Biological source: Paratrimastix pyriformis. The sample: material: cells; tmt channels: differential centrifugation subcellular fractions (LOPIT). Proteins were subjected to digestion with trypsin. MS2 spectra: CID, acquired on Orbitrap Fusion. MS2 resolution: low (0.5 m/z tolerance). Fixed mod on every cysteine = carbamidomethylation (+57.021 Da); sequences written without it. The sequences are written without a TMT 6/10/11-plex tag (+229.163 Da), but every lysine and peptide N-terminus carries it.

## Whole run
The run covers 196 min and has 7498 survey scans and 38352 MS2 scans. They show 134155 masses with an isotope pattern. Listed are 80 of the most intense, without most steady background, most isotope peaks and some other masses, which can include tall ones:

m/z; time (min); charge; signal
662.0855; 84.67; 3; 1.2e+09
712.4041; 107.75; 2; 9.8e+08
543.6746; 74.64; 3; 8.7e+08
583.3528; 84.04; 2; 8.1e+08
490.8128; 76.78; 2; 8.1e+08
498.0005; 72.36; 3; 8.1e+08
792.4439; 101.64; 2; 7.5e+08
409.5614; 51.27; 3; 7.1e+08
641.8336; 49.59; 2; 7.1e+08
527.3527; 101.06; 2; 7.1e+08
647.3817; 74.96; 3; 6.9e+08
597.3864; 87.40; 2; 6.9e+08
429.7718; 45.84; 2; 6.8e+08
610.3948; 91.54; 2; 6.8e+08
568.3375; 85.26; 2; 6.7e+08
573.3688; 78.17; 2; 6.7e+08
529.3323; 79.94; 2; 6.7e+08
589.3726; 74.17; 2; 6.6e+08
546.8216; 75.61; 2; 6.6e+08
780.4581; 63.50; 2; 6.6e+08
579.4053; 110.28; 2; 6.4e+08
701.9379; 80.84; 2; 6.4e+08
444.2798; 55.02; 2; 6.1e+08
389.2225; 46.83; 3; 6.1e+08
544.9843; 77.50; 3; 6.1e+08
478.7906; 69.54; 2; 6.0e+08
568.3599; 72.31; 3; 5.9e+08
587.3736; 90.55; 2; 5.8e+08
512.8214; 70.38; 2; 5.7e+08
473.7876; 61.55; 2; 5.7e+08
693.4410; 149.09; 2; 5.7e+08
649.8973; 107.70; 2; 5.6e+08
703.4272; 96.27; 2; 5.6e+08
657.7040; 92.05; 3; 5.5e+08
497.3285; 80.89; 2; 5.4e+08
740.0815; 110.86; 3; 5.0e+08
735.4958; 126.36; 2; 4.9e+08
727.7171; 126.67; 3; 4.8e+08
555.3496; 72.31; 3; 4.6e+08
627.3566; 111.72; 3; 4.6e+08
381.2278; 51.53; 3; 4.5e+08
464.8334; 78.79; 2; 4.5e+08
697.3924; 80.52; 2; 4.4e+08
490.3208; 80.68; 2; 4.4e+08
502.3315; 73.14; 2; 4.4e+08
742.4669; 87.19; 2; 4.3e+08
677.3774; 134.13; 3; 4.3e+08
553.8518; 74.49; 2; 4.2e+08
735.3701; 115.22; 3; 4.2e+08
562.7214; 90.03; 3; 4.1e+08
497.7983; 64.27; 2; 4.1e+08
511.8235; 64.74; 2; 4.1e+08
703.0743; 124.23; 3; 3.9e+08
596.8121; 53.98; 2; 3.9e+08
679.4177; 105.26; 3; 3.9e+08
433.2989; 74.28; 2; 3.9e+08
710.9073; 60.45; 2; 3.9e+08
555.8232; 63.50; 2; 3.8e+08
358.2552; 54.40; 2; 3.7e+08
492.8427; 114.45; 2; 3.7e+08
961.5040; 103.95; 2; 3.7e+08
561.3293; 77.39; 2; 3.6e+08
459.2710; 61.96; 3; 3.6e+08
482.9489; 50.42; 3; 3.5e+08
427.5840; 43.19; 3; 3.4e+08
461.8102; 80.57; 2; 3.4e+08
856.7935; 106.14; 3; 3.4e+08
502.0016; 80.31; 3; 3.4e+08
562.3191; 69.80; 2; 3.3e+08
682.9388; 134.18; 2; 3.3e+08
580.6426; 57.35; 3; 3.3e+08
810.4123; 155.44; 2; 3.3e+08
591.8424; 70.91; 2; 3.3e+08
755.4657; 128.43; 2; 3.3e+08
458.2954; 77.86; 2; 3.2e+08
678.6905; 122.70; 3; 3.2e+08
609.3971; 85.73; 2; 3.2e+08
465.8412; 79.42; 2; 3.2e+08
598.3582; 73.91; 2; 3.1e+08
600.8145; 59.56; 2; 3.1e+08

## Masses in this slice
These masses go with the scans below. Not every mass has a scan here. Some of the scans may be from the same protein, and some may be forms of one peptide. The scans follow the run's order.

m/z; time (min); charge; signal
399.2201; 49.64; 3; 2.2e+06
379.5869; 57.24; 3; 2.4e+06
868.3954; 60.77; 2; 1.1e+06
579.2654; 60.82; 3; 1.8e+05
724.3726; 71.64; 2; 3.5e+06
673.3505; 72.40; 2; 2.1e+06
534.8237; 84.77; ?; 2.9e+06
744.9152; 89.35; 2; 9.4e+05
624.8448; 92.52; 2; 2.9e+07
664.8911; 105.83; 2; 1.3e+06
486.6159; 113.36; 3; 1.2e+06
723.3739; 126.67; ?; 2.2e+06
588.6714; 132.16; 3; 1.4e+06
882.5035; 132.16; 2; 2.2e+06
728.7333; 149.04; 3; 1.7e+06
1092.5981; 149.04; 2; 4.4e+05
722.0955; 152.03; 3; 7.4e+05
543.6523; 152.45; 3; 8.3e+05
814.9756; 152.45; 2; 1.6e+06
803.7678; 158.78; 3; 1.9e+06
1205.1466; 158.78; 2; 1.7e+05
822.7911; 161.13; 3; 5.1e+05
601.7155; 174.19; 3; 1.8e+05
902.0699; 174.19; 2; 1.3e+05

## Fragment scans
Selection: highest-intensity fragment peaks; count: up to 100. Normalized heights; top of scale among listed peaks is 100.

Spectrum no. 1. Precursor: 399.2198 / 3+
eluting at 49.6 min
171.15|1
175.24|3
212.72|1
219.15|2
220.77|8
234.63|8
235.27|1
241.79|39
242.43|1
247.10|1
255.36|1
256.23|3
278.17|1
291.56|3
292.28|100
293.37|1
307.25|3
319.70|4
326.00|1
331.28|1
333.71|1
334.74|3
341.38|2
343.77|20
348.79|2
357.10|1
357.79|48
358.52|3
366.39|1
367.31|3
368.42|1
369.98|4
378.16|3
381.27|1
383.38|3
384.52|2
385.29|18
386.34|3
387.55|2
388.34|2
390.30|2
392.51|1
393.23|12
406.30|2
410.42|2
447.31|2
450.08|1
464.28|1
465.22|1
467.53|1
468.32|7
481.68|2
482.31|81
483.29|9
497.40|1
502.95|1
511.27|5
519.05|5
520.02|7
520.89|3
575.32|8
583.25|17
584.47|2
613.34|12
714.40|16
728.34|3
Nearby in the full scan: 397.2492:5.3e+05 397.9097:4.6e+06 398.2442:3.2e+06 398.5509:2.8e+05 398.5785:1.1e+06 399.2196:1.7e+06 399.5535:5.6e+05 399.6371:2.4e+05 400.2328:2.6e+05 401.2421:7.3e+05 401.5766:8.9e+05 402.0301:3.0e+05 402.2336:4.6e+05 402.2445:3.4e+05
Candidates, best first:
  THDMPPLR (99%)
Source protein: 4-alpha-glucanotransferase (PAPYR_1866, A0ABQ8UTR8)
Matched peaks:
m/z 175.24: y1
m/z 385.29: y3
m/z 482.31: y4
m/z 241.79: y4²⁺
m/z 613.34: y5
m/z 307.25: y5²⁺
m/z 728.34: y6
m/z 468.32: b2
m/z 234.63: b2²⁺
m/z 583.25: b3
m/z 292.28: b3²⁺
m/z 714.40: b4
m/z 357.79: b4²⁺
m/z 511.27: b7²⁺
m/z 367.31: y3-H2O
m/z 393.23: precursor-H2O³⁺
m/z 368.42: y3-H2O+i
m/z 386.34: y3+i
m/z 483.29: y4+i

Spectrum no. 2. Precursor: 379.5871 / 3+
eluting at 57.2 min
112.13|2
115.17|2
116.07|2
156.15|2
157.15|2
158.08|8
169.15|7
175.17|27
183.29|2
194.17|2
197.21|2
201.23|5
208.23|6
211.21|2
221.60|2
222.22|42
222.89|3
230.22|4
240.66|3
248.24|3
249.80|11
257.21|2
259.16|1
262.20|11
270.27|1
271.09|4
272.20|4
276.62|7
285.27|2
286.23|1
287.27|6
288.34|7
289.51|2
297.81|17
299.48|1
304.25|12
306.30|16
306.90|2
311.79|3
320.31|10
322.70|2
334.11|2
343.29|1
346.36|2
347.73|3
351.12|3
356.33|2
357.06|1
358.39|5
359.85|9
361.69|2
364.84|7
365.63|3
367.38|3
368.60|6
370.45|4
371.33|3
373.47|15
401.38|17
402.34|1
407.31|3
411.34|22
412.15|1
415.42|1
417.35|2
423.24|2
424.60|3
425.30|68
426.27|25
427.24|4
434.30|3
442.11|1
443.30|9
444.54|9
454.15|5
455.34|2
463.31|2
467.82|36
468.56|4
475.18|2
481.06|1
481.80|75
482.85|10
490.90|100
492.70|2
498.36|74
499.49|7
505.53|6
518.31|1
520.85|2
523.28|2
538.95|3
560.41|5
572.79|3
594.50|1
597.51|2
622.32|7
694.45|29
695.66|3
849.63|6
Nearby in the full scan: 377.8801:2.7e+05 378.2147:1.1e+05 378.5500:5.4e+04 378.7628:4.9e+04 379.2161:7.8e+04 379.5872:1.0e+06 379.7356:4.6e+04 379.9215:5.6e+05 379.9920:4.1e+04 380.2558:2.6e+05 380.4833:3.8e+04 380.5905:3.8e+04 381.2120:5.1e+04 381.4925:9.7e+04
Candidates, best first:
  GRPVPLLR (99%)
Source protein: Armadillo-type fold (PAPYR_6159, A0ABQ8UIE4)
Matched peaks:
m/z 175.17: y1
m/z 288.34: y2
m/z 401.38: y3
m/z 498.36: y4
m/z 249.80: y4²⁺
m/z 694.45: y6
m/z 347.73: y6²⁺
m/z 287.27: b1
m/z 443.30: b2
m/z 222.22: b2²⁺
m/z 320.31: b4²⁺
m/z 849.63: b6
m/z 481.80: b7²⁺
m/z 158.08: y1-NH3
m/z 359.85: b5-H2O²⁺
m/z 425.30: b6²⁺ or b2-H2O
m/z 402.34: y3+i
m/z 499.49: y4+i

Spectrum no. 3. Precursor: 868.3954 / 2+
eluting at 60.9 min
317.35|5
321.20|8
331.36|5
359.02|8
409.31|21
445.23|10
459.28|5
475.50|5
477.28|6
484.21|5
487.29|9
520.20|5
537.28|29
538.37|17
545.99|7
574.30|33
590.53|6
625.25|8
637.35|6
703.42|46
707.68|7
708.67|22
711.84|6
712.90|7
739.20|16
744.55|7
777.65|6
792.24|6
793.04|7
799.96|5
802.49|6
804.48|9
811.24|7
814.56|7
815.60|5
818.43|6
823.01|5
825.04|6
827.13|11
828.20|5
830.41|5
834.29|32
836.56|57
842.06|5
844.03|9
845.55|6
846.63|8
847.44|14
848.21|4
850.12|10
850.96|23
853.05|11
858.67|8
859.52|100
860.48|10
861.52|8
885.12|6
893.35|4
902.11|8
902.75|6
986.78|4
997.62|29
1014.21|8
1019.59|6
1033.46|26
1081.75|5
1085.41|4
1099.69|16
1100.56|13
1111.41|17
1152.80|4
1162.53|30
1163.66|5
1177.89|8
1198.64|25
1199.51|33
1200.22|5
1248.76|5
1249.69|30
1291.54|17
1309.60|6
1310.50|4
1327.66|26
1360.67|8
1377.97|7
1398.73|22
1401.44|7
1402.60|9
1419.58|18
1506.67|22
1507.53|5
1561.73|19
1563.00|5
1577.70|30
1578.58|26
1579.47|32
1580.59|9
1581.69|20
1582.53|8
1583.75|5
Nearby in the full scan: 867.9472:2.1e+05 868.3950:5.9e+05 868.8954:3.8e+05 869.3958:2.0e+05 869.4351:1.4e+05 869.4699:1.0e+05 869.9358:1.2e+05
Candidates, best first:
  SQEEMYNSEAYR (99%)
Source protein: 4-alpha-glucanotransferase (PAPYR_1866, A0ABQ8UTR8)
Matched peaks:
m/z 409.31: y3
m/z 538.37: y4
m/z 625.25: y5
m/z 1033.46: y8
m/z 1162.53: y9
m/z 1291.54: y10
m/z 1419.58: y11
m/z 317.35: b1
m/z 445.23: b2
m/z 574.30: b3
m/z 703.42: b4
m/z 834.29: b5
m/z 997.62: b6
m/z 1111.41: b7
m/z 1198.64: b8
m/z 1327.66: b9
m/z 1398.73: b10
m/z 1561.73: b11
m/z 321.20: y2-NH3
m/z 1402.60: y11-NH3
m/z 1309.60: b9-H2O
m/z 859.52: precursor-H2O²⁺
m/z 1163.66: y9+i
m/z 1310.50: b9-H2O+i

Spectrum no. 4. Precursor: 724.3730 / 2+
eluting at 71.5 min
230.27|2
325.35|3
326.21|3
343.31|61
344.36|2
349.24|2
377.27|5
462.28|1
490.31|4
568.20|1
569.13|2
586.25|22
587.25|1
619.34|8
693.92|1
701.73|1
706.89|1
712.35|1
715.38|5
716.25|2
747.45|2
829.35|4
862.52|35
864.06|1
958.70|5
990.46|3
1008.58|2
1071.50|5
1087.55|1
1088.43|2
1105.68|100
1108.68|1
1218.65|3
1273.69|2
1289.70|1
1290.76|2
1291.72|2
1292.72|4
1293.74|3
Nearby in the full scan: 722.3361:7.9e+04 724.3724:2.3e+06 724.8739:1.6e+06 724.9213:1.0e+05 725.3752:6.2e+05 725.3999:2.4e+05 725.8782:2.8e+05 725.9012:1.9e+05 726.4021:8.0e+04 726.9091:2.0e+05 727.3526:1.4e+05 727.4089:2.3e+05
Candidates, best first:
  FIEQDQDPAR (99%)
Source protein: Armadillo-type fold (PAPYR_6159, A0ABQ8UIE4)
Matched peaks:
m/z 343.31: y3
m/z 586.25: y5
m/z 829.35: y7
m/z 1071.50: y9
m/z 377.27: b1
m/z 490.31: b2
m/z 619.34: b3
m/z 747.45: b4
m/z 862.52: b5
m/z 990.46: b6
m/z 1105.68: b7
m/z 1273.69: b9
m/z 325.35: y3-H2O
m/z 715.38: precursor-H2O²⁺
m/z 587.25: y5+i

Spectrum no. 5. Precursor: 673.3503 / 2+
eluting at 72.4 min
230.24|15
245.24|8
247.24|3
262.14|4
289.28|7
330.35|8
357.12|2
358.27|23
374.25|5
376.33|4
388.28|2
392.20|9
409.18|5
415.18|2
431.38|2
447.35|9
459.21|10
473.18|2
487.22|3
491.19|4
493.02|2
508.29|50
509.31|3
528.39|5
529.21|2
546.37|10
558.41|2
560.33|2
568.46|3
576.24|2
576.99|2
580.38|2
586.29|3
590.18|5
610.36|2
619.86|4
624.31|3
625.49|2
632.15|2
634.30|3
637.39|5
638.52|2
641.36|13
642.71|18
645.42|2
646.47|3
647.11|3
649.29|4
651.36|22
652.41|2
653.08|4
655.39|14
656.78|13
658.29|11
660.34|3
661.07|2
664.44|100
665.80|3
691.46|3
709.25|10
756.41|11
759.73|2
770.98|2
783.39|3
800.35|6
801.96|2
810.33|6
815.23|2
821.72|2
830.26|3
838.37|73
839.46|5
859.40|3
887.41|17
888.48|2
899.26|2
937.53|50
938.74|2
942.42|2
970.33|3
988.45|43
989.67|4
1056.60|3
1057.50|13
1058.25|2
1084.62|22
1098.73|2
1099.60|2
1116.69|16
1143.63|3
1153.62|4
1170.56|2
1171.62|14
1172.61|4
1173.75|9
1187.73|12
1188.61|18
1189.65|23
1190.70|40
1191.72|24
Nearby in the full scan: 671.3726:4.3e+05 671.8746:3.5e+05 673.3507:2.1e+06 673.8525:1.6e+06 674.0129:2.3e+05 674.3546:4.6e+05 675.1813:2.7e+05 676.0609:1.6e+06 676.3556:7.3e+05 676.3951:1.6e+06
Candidates, best first:
  QTSYEVFSR (99%)
Source protein: Armadillo-type fold (PAPYR_6159, A0ABQ8UIE4)
Matched peaks:
m/z 262.14: y2
m/z 409.18: y3
m/z 508.29: y4
m/z 637.39: y5
m/z 800.35: y6
m/z 887.41: y7
m/z 988.45: y8
m/z 358.27: b1
m/z 459.21: b2
m/z 546.37: b3
m/z 709.25: b4
m/z 838.37: b5
m/z 937.53: b6
m/z 1084.62: b7
m/z 1171.62: b8
m/z 392.20: y3-NH3
m/z 783.39: y6-NH3
m/z 528.39: b3-H2O
m/z 691.46: b4-H2O
m/z 1153.62: b8-H2O
m/z 330.35: a1
m/z 431.38: a2
m/z 1056.60: a7
m/z 1143.63: a8
m/z 664.44: precursor-H2O²⁺
m/z 509.31: y4+i
m/z 638.52: y5+i
m/z 839.46: b5+i
m/z 888.48: y7+i
m/z 1172.61: b8+i

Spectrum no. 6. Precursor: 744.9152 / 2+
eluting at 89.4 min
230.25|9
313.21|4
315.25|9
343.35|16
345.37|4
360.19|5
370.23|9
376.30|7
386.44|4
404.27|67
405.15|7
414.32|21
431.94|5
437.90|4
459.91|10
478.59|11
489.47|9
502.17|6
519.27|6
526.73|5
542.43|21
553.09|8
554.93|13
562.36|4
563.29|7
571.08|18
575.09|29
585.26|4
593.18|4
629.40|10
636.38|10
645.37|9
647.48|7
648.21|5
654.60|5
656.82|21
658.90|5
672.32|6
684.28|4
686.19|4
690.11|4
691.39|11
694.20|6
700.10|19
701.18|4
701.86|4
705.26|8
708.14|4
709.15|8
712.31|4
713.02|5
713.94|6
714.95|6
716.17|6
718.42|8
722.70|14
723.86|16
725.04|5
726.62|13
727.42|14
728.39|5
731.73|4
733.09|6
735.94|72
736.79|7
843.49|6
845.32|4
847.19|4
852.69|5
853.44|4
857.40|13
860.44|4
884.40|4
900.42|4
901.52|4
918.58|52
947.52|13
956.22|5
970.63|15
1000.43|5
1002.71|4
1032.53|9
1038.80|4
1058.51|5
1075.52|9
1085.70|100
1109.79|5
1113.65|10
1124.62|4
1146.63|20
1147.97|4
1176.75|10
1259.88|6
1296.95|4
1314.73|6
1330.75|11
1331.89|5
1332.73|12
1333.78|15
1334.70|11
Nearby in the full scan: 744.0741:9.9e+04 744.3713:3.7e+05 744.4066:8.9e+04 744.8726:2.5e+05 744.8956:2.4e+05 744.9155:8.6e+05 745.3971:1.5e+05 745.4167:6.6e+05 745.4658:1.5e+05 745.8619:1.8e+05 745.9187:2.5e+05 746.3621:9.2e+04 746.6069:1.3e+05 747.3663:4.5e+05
Candidates, best first:
  LAQSDLLDTQR (99%)
Source protein: 3'-phosphate/5'-hydroxy nucleic acid ligase (PAPYR_3803, A0ABQ8UPW2)
Matched peaks:
m/z 404.27: y3
m/z 519.27: y4
m/z 860.44: y7
m/z 947.52: y8
m/z 1075.52: y9
m/z 1146.63: y10
m/z 343.35: b1
m/z 414.32: b2
m/z 542.43: b3
m/z 629.40: b4
m/z 857.40: b6
m/z 970.63: b7
m/z 1085.70: b8
m/z 1314.73: b10
m/z 843.49: y7-NH3
m/z 1058.51: y9-NH3
m/z 315.25: a1
m/z 386.44: a2
m/z 727.42: b5-NH3 or y6-H2O
m/z 735.94: precursor-H2O²⁺
m/z 405.15: y3+i

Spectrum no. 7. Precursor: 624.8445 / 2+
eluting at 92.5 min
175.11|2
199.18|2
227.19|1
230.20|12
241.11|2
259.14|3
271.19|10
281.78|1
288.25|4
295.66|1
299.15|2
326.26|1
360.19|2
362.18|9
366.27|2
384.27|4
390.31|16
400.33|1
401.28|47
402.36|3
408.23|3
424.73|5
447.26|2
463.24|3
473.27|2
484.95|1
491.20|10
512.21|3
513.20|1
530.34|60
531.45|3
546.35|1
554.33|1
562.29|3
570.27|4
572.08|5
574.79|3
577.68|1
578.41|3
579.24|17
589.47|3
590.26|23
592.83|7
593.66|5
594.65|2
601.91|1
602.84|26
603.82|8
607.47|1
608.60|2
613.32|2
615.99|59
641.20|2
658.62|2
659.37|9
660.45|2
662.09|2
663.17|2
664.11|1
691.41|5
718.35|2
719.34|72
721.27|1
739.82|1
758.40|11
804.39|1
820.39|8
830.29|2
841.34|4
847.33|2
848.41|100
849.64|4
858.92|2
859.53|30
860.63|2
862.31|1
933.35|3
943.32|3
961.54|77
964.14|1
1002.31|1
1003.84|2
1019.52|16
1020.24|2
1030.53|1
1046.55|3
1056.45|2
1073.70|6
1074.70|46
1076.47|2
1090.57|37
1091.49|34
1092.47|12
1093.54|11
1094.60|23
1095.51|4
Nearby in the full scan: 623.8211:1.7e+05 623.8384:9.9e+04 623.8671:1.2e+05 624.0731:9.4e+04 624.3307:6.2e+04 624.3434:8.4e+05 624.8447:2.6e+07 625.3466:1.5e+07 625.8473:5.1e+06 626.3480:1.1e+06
Candidates, best first:
  CTVEELLR (99%)
Source protein: 4-alpha-glucanotransferase (PAPYR_1866, A0ABQ8UTR8)
Matched peaks:
m/z 288.25: y2
m/z 401.28: y3
m/z 530.34: y4
m/z 659.37: y5
m/z 758.40: y6
m/z 859.53: y7
m/z 390.31: b1
m/z 491.20: b2
m/z 590.26: b3
m/z 719.34: b4
m/z 848.41: b5
m/z 961.54: b6
m/z 1074.70: b7
m/z 271.19: y2-NH3
m/z 384.27: y3-NH3
m/z 473.27: b2-H2O
m/z 362.18: a1
m/z 463.24: a2
m/z 562.29: a3
m/z 691.41: a4
m/z 820.39: a5
m/z 1046.55: a7
m/z 615.99: precursor-H2O²⁺
m/z 402.36: y3+i
m/z 531.45: y4+i
m/z 660.45: y5+i
m/z 860.63: y7+i

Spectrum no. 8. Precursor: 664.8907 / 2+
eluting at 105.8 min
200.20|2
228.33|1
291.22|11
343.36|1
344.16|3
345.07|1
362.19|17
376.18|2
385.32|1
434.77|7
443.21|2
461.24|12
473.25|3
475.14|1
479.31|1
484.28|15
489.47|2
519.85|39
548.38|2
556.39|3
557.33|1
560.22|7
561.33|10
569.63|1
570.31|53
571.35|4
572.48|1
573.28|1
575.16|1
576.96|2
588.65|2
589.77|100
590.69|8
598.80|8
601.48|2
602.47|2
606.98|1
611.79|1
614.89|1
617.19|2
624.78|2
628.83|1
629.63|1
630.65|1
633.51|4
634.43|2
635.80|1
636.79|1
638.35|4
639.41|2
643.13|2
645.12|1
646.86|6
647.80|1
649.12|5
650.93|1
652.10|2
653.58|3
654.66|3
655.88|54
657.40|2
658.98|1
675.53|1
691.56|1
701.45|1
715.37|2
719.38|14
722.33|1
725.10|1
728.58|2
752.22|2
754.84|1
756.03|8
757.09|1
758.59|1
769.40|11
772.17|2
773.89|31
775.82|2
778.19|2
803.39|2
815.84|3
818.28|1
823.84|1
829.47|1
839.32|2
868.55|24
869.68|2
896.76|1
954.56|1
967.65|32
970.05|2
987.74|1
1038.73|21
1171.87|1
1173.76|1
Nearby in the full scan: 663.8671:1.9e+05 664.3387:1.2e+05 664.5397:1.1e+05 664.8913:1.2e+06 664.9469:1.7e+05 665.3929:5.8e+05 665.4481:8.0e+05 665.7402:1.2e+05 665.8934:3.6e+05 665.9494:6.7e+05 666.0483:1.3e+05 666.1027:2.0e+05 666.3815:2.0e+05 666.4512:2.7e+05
Candidates, best first:
  AQQLVVVATGN (99%)
Source protein: Uncharacterized protein (PAPYR_621, A0ABQ8UU19)
Matched peaks:
m/z 291.22: y3
m/z 362.19: y4
m/z 461.24: y5
m/z 560.22: y6
m/z 769.40: b5
m/z 868.55: b6
m/z 967.65: b7
m/z 1038.73: b8
m/z 344.16: y4-H2O
m/z 443.21: y5-H2O
m/z 655.88: precursor-H2O²⁺
m/z 869.68: b6+i

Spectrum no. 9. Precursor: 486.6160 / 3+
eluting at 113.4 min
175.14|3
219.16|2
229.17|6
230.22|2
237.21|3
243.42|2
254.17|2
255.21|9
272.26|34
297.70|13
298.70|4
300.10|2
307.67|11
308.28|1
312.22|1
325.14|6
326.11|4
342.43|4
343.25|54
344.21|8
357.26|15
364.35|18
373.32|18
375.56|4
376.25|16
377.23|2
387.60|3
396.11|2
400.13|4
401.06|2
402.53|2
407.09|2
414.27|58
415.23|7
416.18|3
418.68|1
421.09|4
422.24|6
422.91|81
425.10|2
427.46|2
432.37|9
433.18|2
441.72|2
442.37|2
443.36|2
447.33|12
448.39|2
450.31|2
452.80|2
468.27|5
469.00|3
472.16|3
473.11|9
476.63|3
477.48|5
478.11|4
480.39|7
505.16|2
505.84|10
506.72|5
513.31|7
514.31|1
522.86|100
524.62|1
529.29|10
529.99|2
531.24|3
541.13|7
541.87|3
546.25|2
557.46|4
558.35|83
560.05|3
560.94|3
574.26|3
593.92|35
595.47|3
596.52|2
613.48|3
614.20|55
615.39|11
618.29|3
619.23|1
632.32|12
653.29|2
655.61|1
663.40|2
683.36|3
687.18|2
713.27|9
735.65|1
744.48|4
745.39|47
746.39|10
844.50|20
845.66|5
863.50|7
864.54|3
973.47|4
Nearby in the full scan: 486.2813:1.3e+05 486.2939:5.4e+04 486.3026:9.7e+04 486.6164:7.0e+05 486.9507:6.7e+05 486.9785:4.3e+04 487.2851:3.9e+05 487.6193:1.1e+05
Candidates, best first:
  QISRGRMQPR (80%)
  other (20%)
Matched peaks:
m/z 175.14: y1
m/z 272.26: y2
m/z 400.13: y3
m/z 531.24: y4
m/z 744.48: y6
m/z 558.35: b3
m/z 593.92: b8²⁺
m/z 255.21: y2-NH3
m/z 443.36: a2

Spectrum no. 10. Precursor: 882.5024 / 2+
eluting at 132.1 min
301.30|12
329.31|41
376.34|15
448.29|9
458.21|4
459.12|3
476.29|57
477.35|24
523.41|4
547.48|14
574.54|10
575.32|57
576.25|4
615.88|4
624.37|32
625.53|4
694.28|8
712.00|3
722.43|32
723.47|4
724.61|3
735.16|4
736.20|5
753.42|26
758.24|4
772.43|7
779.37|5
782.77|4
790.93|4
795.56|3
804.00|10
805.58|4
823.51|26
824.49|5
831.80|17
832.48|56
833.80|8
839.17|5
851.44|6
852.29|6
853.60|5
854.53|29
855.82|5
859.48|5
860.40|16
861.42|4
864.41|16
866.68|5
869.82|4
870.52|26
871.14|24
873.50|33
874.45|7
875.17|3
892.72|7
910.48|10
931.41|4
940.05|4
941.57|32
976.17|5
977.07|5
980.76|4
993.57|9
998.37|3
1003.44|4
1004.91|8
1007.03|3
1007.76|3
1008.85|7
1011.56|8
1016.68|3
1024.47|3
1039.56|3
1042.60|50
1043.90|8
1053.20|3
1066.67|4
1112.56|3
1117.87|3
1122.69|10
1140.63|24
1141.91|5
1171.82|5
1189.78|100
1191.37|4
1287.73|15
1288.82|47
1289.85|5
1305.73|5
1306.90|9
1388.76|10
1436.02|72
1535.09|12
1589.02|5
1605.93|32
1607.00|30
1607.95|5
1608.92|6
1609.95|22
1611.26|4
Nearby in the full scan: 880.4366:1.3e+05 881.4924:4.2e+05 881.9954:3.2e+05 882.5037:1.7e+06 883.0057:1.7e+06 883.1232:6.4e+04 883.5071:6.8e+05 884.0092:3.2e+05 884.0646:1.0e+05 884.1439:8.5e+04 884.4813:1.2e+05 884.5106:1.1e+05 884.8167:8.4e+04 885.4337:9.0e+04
Candidates, best first:
  VFVFTSTEFTK (99%)
Source protein: Uncharacterized protein (PAPYR_621, A0ABQ8UU19)
Matched peaks:
m/z 376.34: y1
m/z 477.35: y2
m/z 624.37: y3
m/z 753.42: y4
m/z 854.53: y5
m/z 941.57: y6
m/z 1042.60: y7
m/z 1189.78: y8
m/z 1288.82: y9
m/z 1436.02: y10
m/z 329.31: b1
m/z 476.29: b2
m/z 575.32: b3
m/z 722.43: b4
m/z 823.51: b5
m/z 910.48: b6
m/z 1011.56: b7
m/z 1140.63: b8
m/z 1287.73: b9
m/z 1388.76: b10
m/z 805.58: b5-H2O
m/z 993.57: b7-H2O
m/z 1122.69: b8-H2O
m/z 301.30: a1
m/z 448.29: a2
m/z 547.48: a3
m/z 795.56: a5
m/z 873.50: precursor-H2O²⁺
m/z 576.25: b3+i
m/z 625.53: y3+i
m/z 723.47: b4+i
m/z 824.49: b5+i
m/z 1289.85: y9+i

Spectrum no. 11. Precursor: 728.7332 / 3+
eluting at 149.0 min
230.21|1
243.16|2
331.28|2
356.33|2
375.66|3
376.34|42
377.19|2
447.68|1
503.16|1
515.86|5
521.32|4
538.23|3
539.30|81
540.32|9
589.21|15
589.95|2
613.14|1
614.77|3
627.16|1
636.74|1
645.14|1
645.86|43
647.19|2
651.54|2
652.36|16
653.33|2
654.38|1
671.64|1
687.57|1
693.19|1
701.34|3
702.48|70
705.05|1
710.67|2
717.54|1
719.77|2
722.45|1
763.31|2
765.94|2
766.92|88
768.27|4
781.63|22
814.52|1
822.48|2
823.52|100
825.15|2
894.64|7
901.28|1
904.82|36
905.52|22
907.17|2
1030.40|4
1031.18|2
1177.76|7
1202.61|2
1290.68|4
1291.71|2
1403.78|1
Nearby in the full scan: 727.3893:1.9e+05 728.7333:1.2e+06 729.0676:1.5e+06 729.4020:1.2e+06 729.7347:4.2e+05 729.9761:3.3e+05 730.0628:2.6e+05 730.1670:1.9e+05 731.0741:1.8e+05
Candidates, best first:
  TPADTDAEFLIELYK (99%)
Source protein: Armadillo-type fold (PAPYR_6159, A0ABQ8UIE4)
Matched peaks:
m/z 376.34: y1
m/z 539.30: y2
m/z 652.36: y3
m/z 781.63: y4
m/z 894.64: y5
m/z 331.28: b1
m/z 1030.40: b8
m/z 515.86: b8²⁺
m/z 1177.76: b9
m/z 589.21: b9²⁺
m/z 1290.68: b10
m/z 645.86: b10²⁺
m/z 702.48: b11²⁺
m/z 766.92: b12²⁺
m/z 823.52: b13²⁺
m/z 904.82: b14²⁺
m/z 521.32: y2-H2O
m/z 377.19: y1+i
m/z 540.32: y2+i
m/z 653.33: y3+i
m/z 1291.71: b10+i

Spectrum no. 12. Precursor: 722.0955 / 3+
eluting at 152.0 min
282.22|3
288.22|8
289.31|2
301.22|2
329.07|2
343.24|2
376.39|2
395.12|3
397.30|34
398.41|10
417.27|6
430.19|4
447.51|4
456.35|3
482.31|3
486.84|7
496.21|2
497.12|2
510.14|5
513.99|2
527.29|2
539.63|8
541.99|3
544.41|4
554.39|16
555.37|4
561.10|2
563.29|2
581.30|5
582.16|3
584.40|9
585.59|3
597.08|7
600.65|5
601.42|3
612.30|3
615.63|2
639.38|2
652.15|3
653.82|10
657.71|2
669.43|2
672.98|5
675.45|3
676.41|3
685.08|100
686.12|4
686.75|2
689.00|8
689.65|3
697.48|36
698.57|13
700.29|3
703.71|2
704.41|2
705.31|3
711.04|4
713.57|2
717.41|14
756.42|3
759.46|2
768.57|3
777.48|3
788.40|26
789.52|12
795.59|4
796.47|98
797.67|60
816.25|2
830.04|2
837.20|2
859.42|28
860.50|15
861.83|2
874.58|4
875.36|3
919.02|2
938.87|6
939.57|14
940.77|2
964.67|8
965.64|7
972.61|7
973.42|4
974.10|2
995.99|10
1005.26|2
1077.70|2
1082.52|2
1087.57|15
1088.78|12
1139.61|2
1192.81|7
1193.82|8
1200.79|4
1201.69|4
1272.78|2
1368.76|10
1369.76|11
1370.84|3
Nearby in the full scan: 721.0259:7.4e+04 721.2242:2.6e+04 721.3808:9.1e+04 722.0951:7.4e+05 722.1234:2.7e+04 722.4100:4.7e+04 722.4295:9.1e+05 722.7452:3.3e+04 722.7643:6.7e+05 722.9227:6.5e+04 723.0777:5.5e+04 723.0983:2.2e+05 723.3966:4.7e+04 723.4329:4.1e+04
Candidates, best first:
  LLAGLVPAIDLAAYHELR (99%)
Source protein: Armadillo-type fold (PAPYR_6159, A0ABQ8UIE4)
Matched peaks:
m/z 288.22: y2
m/z 417.27: y3
m/z 554.39: y4
m/z 717.41: y5
m/z 788.40: y6
m/z 859.42: y7
m/z 972.61: y8
m/z 1087.57: y9
m/z 544.41: y9²⁺
m/z 1200.79: y10
m/z 1368.76: y12
m/z 685.08: y12²⁺
m/z 343.24: b1
m/z 456.35: b2
m/z 527.29: b3
m/z 584.40: b4
m/z 697.48: b5
m/z 796.47: b6
m/z 964.67: b8
m/z 1077.70: b9
m/z 1192.81: b10
m/z 653.82: b11²⁺
m/z 689.00: b12²⁺
m/z 874.58: b15²⁺
m/z 995.99: b17²⁺
m/z 555.37: y4+i
m/z 585.59: b4+i
m/z 698.57: b5+i
m/z 789.52: y6+i
m/z 797.67: b6+i
m/z 860.50: y7+i
m/z 973.42: y8+i

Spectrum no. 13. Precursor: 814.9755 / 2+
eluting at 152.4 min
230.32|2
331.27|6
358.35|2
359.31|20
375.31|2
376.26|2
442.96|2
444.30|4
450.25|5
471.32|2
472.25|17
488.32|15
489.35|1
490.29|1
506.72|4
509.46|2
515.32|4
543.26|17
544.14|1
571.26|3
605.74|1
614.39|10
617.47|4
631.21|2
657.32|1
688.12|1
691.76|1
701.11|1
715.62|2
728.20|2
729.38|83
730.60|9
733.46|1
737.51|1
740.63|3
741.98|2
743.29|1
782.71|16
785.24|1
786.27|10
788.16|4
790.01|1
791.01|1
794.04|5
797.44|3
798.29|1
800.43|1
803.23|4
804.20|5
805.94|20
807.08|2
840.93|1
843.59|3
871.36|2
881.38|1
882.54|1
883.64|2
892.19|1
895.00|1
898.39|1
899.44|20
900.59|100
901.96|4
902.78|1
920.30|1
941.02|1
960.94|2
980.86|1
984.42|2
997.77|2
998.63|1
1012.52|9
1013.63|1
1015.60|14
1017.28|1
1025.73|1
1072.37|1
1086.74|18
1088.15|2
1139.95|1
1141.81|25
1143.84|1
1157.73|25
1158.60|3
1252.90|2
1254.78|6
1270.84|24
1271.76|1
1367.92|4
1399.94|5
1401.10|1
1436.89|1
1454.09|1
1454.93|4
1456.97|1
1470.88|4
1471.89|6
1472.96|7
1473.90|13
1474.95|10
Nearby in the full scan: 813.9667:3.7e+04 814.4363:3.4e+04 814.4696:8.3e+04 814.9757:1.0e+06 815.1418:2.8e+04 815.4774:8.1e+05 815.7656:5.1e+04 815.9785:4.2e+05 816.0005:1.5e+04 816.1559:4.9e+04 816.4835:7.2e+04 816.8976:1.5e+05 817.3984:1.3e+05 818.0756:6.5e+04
Candidates, best first:
  ELAADGLIELLSR (99%)
Source protein: Armadillo-type fold (PAPYR_6159, A0ABQ8UIE4)
Matched peaks:
m/z 375.31: y3
m/z 488.32: y4
m/z 617.47: y5
m/z 843.59: y7
m/z 900.59: y8
m/z 1015.60: y9
m/z 1086.74: y10
m/z 1157.73: y11
m/z 1270.84: y12
m/z 359.31: b1
m/z 472.25: b2
m/z 543.26: b3
m/z 614.39: b4
m/z 729.38: b5
m/z 786.27: b6
m/z 899.44: b7
m/z 1012.52: b8
m/z 1141.81: b9
m/z 1254.78: b10
m/z 1367.92: b11
m/z 1454.93: b12
m/z 883.64: y8-NH3
m/z 997.77: y9-H2O
m/z 331.27: a1
m/z 444.30: a2
m/z 515.32: a3
m/z 805.94: precursor-H2O²⁺
m/z 489.35: y4+i
m/z 544.14: b3+i
m/z 1013.63: b8+i
m/z 1158.60: y11+i
m/z 1271.76: y12+i

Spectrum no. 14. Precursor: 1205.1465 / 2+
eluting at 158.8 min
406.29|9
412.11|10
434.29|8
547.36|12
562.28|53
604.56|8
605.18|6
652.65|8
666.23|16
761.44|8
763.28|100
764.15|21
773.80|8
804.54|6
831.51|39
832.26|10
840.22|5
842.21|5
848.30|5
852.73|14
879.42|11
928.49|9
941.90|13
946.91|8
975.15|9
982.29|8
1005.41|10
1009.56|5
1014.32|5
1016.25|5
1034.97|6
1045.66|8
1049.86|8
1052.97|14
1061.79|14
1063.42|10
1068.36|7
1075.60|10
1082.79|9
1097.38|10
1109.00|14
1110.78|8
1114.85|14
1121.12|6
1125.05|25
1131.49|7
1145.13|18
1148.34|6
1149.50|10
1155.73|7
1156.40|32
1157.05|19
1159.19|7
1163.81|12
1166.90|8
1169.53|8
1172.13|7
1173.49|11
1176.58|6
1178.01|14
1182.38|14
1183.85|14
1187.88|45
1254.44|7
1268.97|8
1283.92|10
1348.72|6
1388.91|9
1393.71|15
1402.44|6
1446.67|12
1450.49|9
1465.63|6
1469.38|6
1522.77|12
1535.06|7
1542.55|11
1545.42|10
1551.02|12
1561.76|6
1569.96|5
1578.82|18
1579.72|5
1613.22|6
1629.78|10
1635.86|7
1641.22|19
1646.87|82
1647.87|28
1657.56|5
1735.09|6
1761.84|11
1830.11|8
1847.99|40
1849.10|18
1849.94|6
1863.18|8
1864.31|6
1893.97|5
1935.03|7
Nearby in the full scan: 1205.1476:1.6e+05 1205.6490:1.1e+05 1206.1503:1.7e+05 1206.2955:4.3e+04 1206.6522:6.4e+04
Candidates, best first:
  FGITN[Deamidated]SLSWQTLGPDWK (98%)
Source protein: 4-alpha-glucanotransferase (PAPYR_1866, A0ABQ8UTR8)
Matched peaks:
m/z 562.28: y2
m/z 831.51: y5
m/z 1045.66: y7
m/z 1173.49: y8
m/z 1446.67: y10
m/z 1646.87: y12
m/z 1761.84: y13
m/z 434.29: b2
m/z 547.36: b3
m/z 763.28: b5
m/z 1465.63: b11
m/z 1578.82: b12
m/z 1635.86: b13
m/z 1847.99: b15
m/z 1155.73: y8-H2O
m/z 1629.78: y12-NH3
m/z 1561.76: b12-NH3
m/z 1830.11: b15-H2O
m/z 406.29: a2
m/z 764.15: b5+i
m/z 1579.72: b12+i
m/z 1647.87: y12+i
m/z 1849.10: b15+i

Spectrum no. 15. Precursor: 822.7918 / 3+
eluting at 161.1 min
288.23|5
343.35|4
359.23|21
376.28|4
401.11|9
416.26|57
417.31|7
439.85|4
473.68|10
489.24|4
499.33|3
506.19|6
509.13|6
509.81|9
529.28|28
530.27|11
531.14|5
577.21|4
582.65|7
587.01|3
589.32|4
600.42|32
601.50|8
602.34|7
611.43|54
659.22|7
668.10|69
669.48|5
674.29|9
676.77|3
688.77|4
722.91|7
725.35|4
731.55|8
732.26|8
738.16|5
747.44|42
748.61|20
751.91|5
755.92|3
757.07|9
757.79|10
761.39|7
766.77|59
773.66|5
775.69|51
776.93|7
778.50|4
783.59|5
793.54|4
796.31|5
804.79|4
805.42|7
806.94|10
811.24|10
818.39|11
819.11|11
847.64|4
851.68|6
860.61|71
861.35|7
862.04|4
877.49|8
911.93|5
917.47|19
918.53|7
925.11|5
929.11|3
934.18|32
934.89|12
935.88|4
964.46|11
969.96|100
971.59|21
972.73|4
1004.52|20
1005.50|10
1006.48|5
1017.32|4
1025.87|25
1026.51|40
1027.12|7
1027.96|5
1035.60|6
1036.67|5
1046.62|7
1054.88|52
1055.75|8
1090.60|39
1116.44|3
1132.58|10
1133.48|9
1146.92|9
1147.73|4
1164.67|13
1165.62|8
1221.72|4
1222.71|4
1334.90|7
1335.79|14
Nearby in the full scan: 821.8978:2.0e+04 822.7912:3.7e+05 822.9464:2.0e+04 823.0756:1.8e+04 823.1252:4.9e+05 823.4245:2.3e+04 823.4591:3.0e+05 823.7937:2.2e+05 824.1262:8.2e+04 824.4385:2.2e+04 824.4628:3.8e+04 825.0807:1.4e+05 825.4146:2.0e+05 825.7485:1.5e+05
Candidates, best first:
  LYAAQTSAEGLQSVAFALGALR (99%)
Source protein: Armadillo-type fold (PAPYR_6159, A0ABQ8UIE4)
Matched peaks:
m/z 288.23: y2
m/z 359.23: y3
m/z 416.26: y4
m/z 529.28: y5
m/z 600.42: y6
m/z 747.44: y7
m/z 818.39: y8
m/z 917.47: y9
m/z 1004.52: y10
m/z 1132.58: y11
m/z 751.91: y15²⁺
m/z 343.35: b1
m/z 506.19: b2
m/z 577.21: b3
m/z 877.49: b6
m/z 964.46: b7
m/z 1035.60: b8
m/z 1164.67: b9
m/z 1221.72: b10
m/z 611.43: b10²⁺
m/z 1334.90: b11
m/z 668.10: b11²⁺
m/z 732.26: b12²⁺
m/z 775.69: b13²⁺
m/z 860.61: b15²⁺
m/z 934.18: b16²⁺
m/z 969.96: b17²⁺
m/z 1026.51: b18²⁺
m/z 1054.88: b19²⁺
m/z 1146.92: b21²⁺
m/z 766.77: b13-H2O²⁺
m/z 417.31: y4+i
m/z 530.27: y5+i
m/z 601.50: y6+i
m/z 748.61: y7+i
m/z 918.53: y9+i
m/z 1005.50: y10+i
m/z 1036.67: b8+i
m/z 1133.48: y11+i
m/z 1165.62: b9+i

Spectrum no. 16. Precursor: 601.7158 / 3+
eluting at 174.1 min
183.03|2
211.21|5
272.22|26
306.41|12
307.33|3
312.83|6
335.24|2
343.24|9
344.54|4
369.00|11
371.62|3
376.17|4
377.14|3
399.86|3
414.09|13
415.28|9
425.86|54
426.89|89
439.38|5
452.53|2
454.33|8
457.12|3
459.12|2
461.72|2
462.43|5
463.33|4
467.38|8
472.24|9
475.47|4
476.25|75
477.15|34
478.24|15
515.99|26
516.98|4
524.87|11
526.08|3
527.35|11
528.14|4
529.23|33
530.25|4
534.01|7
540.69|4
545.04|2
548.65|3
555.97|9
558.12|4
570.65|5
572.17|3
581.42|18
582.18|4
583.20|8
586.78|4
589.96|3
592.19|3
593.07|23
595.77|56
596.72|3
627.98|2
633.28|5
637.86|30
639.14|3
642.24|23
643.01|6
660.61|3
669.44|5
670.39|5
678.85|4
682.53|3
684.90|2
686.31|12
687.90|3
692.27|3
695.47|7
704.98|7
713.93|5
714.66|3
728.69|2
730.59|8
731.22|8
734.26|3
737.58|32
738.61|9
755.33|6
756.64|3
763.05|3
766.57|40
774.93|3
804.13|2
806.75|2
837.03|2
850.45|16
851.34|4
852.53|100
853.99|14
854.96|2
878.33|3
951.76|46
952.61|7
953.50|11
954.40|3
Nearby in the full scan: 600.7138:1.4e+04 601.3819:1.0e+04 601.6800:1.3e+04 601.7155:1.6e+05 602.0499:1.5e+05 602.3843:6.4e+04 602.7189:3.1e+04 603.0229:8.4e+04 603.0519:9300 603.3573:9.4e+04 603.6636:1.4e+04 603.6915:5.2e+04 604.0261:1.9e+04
Candidates, best first:
  LALPLLTPLLDAAPR (99%)
Source protein: Uncharacterized protein (PAPYR_4631, A0ABQ8UPA0)
Matched peaks:
m/z 272.22: y2
m/z 529.23: y5
m/z 642.24: y6
m/z 755.33: y7
m/z 852.53: y8
m/z 426.89: y8²⁺
m/z 953.50: y9
m/z 527.35: b3
m/z 737.58: b5
m/z 850.45: b6
m/z 951.76: b7
m/z 476.25: b7²⁺
m/z 637.86: b10²⁺
m/z 766.57: b13²⁺
m/z 515.99: b8-H2O²⁺
m/z 343.24: y3 or b1
m/z 414.09: y4 or b2
m/z 524.87: b8²⁺ or y10-H2O²⁺
m/z 581.42: b9²⁺ or y11-H2O²⁺
m/z 731.22: b12²⁺ or y14²⁺
m/z 595.77: precursor-H2O³⁺
m/z 530.25: y5+i
m/z 738.61: b5+i
m/z 851.34: b6+i
m/z 952.61: b7+i
m/z 954.40: y9+i

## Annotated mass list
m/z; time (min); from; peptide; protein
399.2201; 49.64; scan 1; THDMPPLR; 4-alpha-glucanotransferase (A0ABQ8UTR8)
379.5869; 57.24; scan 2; GRPVPLLR; Armadillo-type fold (A0ABQ8UIE4)
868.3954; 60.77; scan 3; SQEEMYNSEAYR; 4-alpha-glucanotransferase (A0ABQ8UTR8)
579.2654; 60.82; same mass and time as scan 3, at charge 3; SQEEMYNSEAYR; 4-alpha-glucanotransferase (A0ABQ8UTR8)
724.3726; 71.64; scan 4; FIEQDQDPAR; Armadillo-type fold (A0ABQ8UIE4)
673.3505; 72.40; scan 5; QTSYEVFSR; Armadillo-type fold (A0ABQ8UIE4)
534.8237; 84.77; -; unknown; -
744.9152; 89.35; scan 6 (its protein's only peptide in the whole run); LAQSDLLDTQR; 3'-phosphate/5'-hydroxy nucleic acid ligase (A0ABQ8UPW2) (rests on one peptide)
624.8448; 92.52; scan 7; CTVEELLR; 4-alpha-glucanotransferase (A0ABQ8UTR8)
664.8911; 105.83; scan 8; AQQLVVVATGN; Uncharacterized protein (A0ABQ8UU19)
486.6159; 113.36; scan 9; QISRGRMQPR (uncertain); -
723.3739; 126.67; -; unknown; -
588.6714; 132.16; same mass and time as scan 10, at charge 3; VFVFTSTEFTK; Uncharacterized protein (A0ABQ8UU19)
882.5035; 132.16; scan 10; VFVFTSTEFTK; Uncharacterized protein (A0ABQ8UU19)
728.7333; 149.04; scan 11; TPADTDAEFLIELYK; Armadillo-type fold (A0ABQ8UIE4)
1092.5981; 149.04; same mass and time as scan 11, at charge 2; TPADTDAEFLIELYK; Armadillo-type fold (A0ABQ8UIE4)
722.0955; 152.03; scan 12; LLAGLVPAIDLAAYHELR; Armadillo-type fold (A0ABQ8UIE4)
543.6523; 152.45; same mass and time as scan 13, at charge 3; ELAADGLIELLSR; Armadillo-type fold (A0ABQ8UIE4)
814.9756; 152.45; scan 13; ELAADGLIELLSR; Armadillo-type fold (A0ABQ8UIE4)
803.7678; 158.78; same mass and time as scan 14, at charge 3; FGITN[Deamidated]SLSWQTLGPDWK; 4-alpha-glucanotransferase (A0ABQ8UTR8)
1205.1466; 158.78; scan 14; FGITN[Deamidated]SLSWQTLGPDWK; 4-alpha-glucanotransferase (A0ABQ8UTR8)
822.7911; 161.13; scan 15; LYAAQTSAEGLQSVAFALGALR; Armadillo-type fold (A0ABQ8UIE4)
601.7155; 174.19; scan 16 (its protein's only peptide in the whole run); LALPLLTPLLDAAPR; Uncharacterized protein (A0ABQ8UPA0) (rests on one peptide)
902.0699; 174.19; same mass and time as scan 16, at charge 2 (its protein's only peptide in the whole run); LALPLLTPLLDAAPR; Uncharacterized protein (A0ABQ8UPA0) (rests on one peptide)

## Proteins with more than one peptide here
- Scans 1, 3, 7 and 14: 4 peptides of 4-alpha-glucanotransferase (PAPYR_1866, A0ABQ8UTR8). These scans cover residues 774-790, 881-888, 901-912 and 999-1006 of its 1027 residues.
- Scans 2, 4, 5, 11, 12, 13 and 15: 7 peptides of Armadillo-type fold (PAPYR_6159, A0ABQ8UIE4). These scans cover residues 355-367, 576-583, 632-640, 662-679, 694-715, 821-830 and 1358-1372 of its 1738 residues.
- Scans 8 and 10: 2 peptides of Uncharacterized protein (PAPYR_621, A0ABQ8UU19). These scans cover residues 123-133 and 295-305 of its 436 residues.